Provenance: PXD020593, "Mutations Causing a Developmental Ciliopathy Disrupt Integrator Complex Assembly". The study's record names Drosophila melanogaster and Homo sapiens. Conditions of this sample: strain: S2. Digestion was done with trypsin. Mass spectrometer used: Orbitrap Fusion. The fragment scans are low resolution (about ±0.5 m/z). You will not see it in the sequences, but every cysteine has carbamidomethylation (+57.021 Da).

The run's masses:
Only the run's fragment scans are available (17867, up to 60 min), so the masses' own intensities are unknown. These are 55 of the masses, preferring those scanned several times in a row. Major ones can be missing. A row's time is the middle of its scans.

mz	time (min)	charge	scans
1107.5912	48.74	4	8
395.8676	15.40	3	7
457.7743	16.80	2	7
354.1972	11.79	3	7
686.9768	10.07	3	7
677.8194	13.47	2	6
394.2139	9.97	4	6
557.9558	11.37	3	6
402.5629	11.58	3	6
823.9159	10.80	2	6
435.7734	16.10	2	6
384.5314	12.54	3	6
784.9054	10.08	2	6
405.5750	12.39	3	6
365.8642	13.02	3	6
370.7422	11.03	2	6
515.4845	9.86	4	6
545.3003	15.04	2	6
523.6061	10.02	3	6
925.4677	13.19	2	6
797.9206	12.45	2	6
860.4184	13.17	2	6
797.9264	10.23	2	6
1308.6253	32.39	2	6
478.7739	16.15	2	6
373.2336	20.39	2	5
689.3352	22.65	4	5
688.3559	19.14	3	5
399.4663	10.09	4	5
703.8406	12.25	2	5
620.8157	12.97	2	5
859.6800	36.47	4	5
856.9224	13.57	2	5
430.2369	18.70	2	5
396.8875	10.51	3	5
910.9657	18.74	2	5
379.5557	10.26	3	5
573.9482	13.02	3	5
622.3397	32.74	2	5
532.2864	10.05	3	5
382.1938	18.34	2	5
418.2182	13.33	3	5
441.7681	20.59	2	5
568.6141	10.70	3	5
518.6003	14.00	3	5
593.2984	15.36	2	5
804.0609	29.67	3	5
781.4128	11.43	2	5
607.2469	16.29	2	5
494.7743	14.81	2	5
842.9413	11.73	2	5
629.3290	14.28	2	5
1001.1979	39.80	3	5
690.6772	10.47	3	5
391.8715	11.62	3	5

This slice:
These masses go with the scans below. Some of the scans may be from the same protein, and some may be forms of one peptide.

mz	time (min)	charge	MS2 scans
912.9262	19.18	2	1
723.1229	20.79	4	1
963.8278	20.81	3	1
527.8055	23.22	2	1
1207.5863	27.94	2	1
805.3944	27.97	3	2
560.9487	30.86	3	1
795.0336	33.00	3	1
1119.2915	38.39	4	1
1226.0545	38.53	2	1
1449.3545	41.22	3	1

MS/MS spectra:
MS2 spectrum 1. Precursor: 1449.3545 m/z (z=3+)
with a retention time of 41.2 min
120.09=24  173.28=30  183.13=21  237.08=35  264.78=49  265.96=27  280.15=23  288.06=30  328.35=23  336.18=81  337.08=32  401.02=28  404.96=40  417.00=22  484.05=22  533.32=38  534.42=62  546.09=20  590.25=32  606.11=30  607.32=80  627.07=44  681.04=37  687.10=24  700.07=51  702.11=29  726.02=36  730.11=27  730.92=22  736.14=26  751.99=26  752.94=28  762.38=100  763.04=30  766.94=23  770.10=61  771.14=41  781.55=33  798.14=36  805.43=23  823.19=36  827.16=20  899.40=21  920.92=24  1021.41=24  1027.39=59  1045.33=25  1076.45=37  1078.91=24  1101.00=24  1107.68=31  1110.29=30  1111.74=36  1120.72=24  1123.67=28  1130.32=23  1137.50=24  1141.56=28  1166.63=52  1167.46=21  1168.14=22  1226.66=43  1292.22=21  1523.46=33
Annotation:
120.09: Imm-F
237.08: a2
264.78: b2
336.18: b3
607.32: y5
762.38: y13++
770.10: b7
823.19: y7
1045.33: b19-NH3++ or b19-H2O++
1120.72: y20++
1166.63: y10
1167.46: y10 isotope
1523.46: y13
Ranking: {"TYAFSEAPLSTIDVPFRNPSDADAWAPFLETLTDAEMEK": 0.90}
Protein: GH08712p (Snr1, Q24090)

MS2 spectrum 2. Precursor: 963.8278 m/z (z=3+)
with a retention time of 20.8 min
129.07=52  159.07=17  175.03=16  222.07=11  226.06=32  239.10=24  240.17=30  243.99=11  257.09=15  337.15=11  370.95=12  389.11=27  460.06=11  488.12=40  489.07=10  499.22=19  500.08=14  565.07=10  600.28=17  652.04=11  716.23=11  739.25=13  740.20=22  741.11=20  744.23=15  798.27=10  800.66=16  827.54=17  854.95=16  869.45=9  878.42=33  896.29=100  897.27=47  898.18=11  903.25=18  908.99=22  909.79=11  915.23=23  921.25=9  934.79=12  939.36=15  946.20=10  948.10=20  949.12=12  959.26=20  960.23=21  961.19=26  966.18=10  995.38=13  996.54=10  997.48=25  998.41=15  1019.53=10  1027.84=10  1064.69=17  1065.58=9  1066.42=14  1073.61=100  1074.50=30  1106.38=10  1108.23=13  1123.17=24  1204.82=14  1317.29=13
Annotation:
129.07: b2++
175.03: y1
239.10: b2-H2O
240.17: b2-NH3
257.09: b2
337.15: b3-NH3
499.22: y4
600.28: y5
744.23: b6
798.27: b14++
854.95: b15++
878.42: y24+++ or y8-H2O
896.29: y8
897.27: y8 isotope
908.99: y17++
921.25: y25+++
948.10: b17++
995.38: y9
996.54: y9 isotope
997.48: b18++
1066.42: y10
1073.61: y20++ or b9
1123.17: y21++
1204.82: y22++
1317.29: y24++
Ranking: {"KQPQYVPTMPNSSHLDAVPQATPINR": 0.99}
Protein: GH08712p (Snr1, Q24090)

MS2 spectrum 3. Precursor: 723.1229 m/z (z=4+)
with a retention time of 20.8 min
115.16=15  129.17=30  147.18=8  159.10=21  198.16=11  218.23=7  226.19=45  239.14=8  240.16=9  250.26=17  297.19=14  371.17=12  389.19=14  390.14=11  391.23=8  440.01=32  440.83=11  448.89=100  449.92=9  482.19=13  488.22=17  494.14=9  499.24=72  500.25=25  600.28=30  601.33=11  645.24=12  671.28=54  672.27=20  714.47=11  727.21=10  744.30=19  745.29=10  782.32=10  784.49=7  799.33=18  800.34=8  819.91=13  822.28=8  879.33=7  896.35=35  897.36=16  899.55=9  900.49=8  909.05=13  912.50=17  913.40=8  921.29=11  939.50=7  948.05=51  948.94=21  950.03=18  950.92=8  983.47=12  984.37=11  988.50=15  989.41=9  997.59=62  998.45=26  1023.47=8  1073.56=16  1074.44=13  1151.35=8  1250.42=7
Same neutral mass as scan 2, at another charge and at about the same time. The peaks in common include scan 2's b6, b17++, b18++, y4, y5, y8, y17++ and y25+++.
Annotation:
129.17: b2++
239.14: b2-H2O
250.26: y4++
448.89: y8++
482.19: b4
499.24: y4
500.25: y4 isotope
600.28: y5
601.33: y5 isotope
645.24: b5
671.28: y6
672.27: y6 isotope
727.21: b6-NH3
744.30: b6
745.29: b6 isotope
782.32: y7-NH3
799.33: y7
800.34: y7 isotope
879.33: y8-NH3
896.35: y8
897.36: y8 isotope
909.05: y17++
912.50: b16++
921.29: y25+++
948.05: b17++
988.50: b18-H2O++
997.59: b18++
1073.56: y20++ or b9
Ranking: {"KQPQYVPTMPNSSHLDAVPQATPINR": 0.99}
Protein: GH08712p (Snr1, Q24090)

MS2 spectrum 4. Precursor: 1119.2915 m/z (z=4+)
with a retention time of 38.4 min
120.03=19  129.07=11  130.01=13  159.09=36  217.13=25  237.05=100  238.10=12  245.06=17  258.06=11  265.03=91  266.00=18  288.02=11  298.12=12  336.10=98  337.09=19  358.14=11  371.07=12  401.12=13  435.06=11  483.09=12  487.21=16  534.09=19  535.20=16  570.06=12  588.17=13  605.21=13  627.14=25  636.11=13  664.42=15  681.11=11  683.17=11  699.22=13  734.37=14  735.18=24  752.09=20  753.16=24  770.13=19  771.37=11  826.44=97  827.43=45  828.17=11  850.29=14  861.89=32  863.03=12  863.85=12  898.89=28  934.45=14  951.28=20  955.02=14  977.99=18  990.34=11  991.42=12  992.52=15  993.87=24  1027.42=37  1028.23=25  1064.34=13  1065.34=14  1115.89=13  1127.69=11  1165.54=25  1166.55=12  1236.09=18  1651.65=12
Against scan 1, the neutral mass is about 128.10 Da heavier. Shared peaks include that scan's b2, b3 and b7. Moved by the same mass, divided by the ion's charge: that scan's y5 to 735.18 (y6 here), y7 to 951.28 (y8 here), y13 to 1651.65 (y14 here), y13++ to 826.44 (y14++ here).
Annotation:
120.03: Imm-F
130.01: y1-NH3
159.09: Imm-W
237.05: a2
258.06: y2-NH3
265.03: b2
336.10: b3
483.09: b4
570.06: b5
664.42: y5
681.11: b6-H2O
699.22: b6
735.18: y6
770.13: b7
826.44: y14++
850.29: y7
861.89: y15++
951.28: y8
955.02: y16++
990.34: y17++
993.87: y26+++
1064.34: y9
1065.34: y28+++
1165.54: y10
1166.55: y10 isotope
1651.65: y14
Ranking: {"TYAFSEAPLSTIDVPFRNPSDADAWAPFLETLTDAEMEKK": 0.90}
Protein: GH08712p (Snr1, Q24090)

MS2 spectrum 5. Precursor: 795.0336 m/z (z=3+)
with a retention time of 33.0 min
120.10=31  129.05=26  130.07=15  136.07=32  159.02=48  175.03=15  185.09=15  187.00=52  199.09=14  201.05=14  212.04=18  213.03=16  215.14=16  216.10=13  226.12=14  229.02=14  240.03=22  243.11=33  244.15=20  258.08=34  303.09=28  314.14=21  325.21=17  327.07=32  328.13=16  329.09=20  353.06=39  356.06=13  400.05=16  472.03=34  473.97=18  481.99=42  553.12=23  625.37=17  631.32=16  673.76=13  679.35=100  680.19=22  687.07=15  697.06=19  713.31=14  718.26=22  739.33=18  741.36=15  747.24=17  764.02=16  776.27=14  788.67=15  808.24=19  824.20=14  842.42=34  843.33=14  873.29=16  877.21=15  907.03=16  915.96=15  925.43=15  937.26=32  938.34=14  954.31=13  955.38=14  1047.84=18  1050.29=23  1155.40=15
Annotation:
120.10: Imm-F
175.03: y1
212.04: a2
240.03: b2
303.09: y2
353.06: b3
481.99: b4
553.12: b5
679.35: y11++
808.24: y6
842.42: y14++
915.96: y15++
937.26: y7
938.34: y7 isotope
1050.29: y8
Ranking: {"(pyro)-QQIEAFPNDPPILEETCDQR": 0.99}
Protein: GH08712p (Snr1, Q24090)

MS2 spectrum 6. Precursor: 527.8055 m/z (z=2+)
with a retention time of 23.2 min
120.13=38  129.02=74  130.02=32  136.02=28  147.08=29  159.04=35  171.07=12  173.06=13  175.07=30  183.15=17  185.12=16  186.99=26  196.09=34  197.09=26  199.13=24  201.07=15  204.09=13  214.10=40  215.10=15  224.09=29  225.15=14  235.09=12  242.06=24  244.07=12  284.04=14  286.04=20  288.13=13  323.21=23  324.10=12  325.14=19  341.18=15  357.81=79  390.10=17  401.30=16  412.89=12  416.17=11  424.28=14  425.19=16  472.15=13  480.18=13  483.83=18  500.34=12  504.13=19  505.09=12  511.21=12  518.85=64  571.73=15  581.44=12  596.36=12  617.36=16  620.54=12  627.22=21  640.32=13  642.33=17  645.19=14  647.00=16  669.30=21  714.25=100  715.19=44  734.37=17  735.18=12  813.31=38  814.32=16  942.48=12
Annotation:
129.02: y1-H2O
147.08: y1
159.04: Imm-W
186.99: y2-NH3
204.09: y2
214.10: a2
224.09: b2-H2O
242.06: b2
341.18: b3
357.81: y6++
390.10: y3
504.13: y4
518.85: prec-H2O++
617.36: y5
714.25: y6
715.19: y6 isotope
813.31: y7
814.32: y7 isotope
Ranking: {"QIVPLNWGK": 0.99}
Protein: EG:80H7.11 protein (mei-38, Q9XZT3)

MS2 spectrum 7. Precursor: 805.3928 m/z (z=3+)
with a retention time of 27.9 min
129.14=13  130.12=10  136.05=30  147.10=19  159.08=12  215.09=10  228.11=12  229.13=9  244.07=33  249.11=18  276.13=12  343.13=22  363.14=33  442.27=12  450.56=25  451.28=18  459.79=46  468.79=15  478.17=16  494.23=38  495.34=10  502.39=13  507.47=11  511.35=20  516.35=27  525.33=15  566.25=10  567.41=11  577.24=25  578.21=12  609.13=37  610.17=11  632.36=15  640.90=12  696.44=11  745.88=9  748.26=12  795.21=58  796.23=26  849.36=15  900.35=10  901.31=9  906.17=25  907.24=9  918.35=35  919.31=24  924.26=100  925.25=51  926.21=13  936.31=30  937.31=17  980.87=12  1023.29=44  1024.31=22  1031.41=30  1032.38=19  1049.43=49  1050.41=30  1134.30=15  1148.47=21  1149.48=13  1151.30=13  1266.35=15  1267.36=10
Annotation:
147.10: y1
159.08: Imm-W
228.11: b2
276.13: y2
363.14: y3
468.79: b9++
478.17: b4
494.23: y4
495.34: y4 isotope
516.35: b10-H2O++
525.33: b10++
577.24: b5
578.21: b5 isotope
609.13: y5
610.17: y5 isotope
632.36: b12++
696.44: b13++
745.88: b14++
748.26: b7
795.21: y6
796.23: y6 isotope
849.36: b8
918.35: b9-H2O
924.26: y7
925.25: y7 isotope
936.31: b9
937.31: b9 isotope
1023.29: y8
1024.31: y8 isotope
1031.41: b10-H2O
1032.38: b10-H2O isotope
1049.43: b10
1050.41: b10 isotope
1134.30: b20++ or y9-NH3
1148.47: b11
1149.48: b11 isotope
1151.30: y9
1266.35: y10
1267.36: y10 isotope
Ranking: {"LNIHVGNTSLVDQVEWDMSEK": 0.99}
Protein: GH08712p (Snr1, Q24090)

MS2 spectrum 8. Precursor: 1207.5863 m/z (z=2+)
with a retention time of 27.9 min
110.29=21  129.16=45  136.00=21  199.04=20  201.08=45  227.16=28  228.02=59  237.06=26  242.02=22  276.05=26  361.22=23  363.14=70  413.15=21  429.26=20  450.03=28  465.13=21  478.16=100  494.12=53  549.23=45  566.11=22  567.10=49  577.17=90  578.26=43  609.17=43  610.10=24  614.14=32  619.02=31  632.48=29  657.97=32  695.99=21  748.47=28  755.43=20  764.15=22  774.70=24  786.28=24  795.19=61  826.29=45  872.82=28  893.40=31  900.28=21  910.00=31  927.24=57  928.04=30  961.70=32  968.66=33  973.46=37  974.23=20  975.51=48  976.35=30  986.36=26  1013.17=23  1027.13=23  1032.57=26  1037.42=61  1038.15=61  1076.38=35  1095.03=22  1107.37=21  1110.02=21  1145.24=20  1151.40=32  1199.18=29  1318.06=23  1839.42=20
The same neutral mass as scan 7, in a different charge state and at about the same time. Shared peaks include scan 7's b7, b12++, y2, y3, y4, y5, y6 and y9.
Annotation:
228.02: b2
276.05: y2
363.14: y3
478.16: b4
494.12: y4
549.23: a5
577.17: b5
578.26: b5 isotope
609.17: y5
632.48: b12++
748.47: b7
795.19: y6
1037.42: y18++
1151.40: y9
Ranking: {"LNIHVGNTSLVDQVEWDMSEK": 0.99}
Protein: GH08712p (Snr1, Q24090)

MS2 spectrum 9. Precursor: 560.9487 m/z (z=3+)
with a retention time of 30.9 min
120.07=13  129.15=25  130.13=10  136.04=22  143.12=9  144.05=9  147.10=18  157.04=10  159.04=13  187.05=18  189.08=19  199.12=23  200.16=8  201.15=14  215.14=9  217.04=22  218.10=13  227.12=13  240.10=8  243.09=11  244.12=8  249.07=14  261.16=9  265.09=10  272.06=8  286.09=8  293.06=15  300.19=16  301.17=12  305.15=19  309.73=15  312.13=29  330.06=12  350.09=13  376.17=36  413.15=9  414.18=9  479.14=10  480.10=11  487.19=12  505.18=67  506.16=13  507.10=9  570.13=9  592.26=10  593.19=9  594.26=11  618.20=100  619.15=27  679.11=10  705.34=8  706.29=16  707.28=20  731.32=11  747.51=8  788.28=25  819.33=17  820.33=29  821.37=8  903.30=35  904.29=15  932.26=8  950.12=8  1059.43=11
Annotation: no assignments
Ranking: unknown

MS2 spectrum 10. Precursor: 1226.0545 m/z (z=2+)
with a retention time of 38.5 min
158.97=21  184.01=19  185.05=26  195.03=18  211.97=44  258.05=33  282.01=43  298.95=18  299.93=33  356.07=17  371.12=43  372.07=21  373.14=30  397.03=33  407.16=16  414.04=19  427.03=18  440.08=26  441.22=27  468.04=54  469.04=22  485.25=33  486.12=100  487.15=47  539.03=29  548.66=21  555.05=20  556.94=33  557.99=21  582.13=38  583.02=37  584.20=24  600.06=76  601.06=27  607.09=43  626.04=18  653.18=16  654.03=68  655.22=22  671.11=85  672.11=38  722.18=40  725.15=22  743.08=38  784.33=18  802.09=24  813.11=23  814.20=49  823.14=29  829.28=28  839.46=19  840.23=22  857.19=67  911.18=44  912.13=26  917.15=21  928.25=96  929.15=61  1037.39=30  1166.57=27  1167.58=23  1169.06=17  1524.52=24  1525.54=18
Relative to scan 1, the neutral mass is about 1894.95 Da lighter. Recurring here: that scan's y5, y7 and y10.
Annotation:
158.97: Imm-W
184.01: a2
195.03: b2-NH3
211.97: b2
258.05: y2-H2O
282.01: b3-NH3
298.95: b3
397.03: b4-NH3
407.16: y3
414.04: b4
468.04: b5-NH3
469.04: b5-NH3 isotope
485.25: b5
582.13: b6-H2O
600.06: b6
601.06: b6 isotope
607.09: y5
653.18: b7-H2O
654.03: b7-NH3
655.22: b7-NH3 isotope
671.11: b7
672.11: b7 isotope
722.18: y6
823.14: y7
829.28: a8
840.23: b8-NH3
857.19: b8
911.18: b9-NH3
912.13: b9-NH3 isotope
928.25: b9
929.15: b9 isotope
1037.39: y9
1166.57: y10
1167.58: y10 isotope
1169.06: y21++
Ranking: {"NPSDADAWAPFLETLTDAEMEK": 0.99}
Protein: GH08712p (Snr1, Q24090)

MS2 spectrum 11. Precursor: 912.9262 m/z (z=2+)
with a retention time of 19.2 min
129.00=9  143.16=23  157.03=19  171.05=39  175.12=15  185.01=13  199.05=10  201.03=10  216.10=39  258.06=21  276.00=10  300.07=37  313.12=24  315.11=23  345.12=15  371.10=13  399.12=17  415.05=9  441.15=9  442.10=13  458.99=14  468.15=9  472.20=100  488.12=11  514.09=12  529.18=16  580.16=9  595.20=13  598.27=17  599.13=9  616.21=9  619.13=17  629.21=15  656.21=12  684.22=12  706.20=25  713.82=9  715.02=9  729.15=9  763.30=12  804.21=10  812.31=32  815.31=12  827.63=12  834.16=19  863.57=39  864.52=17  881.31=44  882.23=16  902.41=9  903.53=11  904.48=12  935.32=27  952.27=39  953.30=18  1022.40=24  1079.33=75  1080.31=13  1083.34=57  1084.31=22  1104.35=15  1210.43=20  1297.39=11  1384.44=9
Annotation:
143.16: a2
157.03: y1-H2O
171.05: b2
175.12: y1
300.07: b3
371.10: a4
399.12: b4
514.09: b5
595.20: y4
629.21: b6
656.21: y11++
713.82: y12++
763.30: y13++
881.31: y7
882.23: y7 isotope
935.32: y8-NH3
952.27: y8
953.30: y8 isotope
1083.34: y9
1084.31: y9 isotope
Ranking: {"AVEVDDIMAGNDEKYR": 0.99}
Protein: GH08712p (Snr1, Q24090)

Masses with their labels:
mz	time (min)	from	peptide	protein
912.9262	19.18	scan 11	AVEVDDIMAGNDEKYR	Snr1
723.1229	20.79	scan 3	KQPQYVPTMPNSSHLDAVPQATPINR	Snr1
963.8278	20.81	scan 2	KQPQYVPTMPNSSHLDAVPQATPINR	Snr1
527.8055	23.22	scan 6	QIVPLNWGK	mei-38
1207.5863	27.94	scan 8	LNIHVGNTSLVDQVEWDMSEK	Snr1
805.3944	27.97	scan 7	LNIHVGNTSLVDQVEWDMSEK	Snr1
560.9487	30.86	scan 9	unknown	-
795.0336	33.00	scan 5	(pyro)-QQIEAFPNDPPILEETCDQR	Snr1
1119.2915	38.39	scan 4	TYAFSEAPLSTIDVPFRNPSDADAWAPFLETLTDAEMEKK	Snr1
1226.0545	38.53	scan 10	NPSDADAWAPFLETLTDAEMEK	Snr1
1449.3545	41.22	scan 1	TYAFSEAPLSTIDVPFRNPSDADAWAPFLETLTDAEMEK	Snr1

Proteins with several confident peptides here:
- Scans 1, 2, 3, 4, 5, 7, 8, 10 and 11: 7 peptides of GH08712p (Snr1, Q24090). These scans cover residues 78-93, 112-137, 227-246, 251-271 and 310-349 of its 370 residues.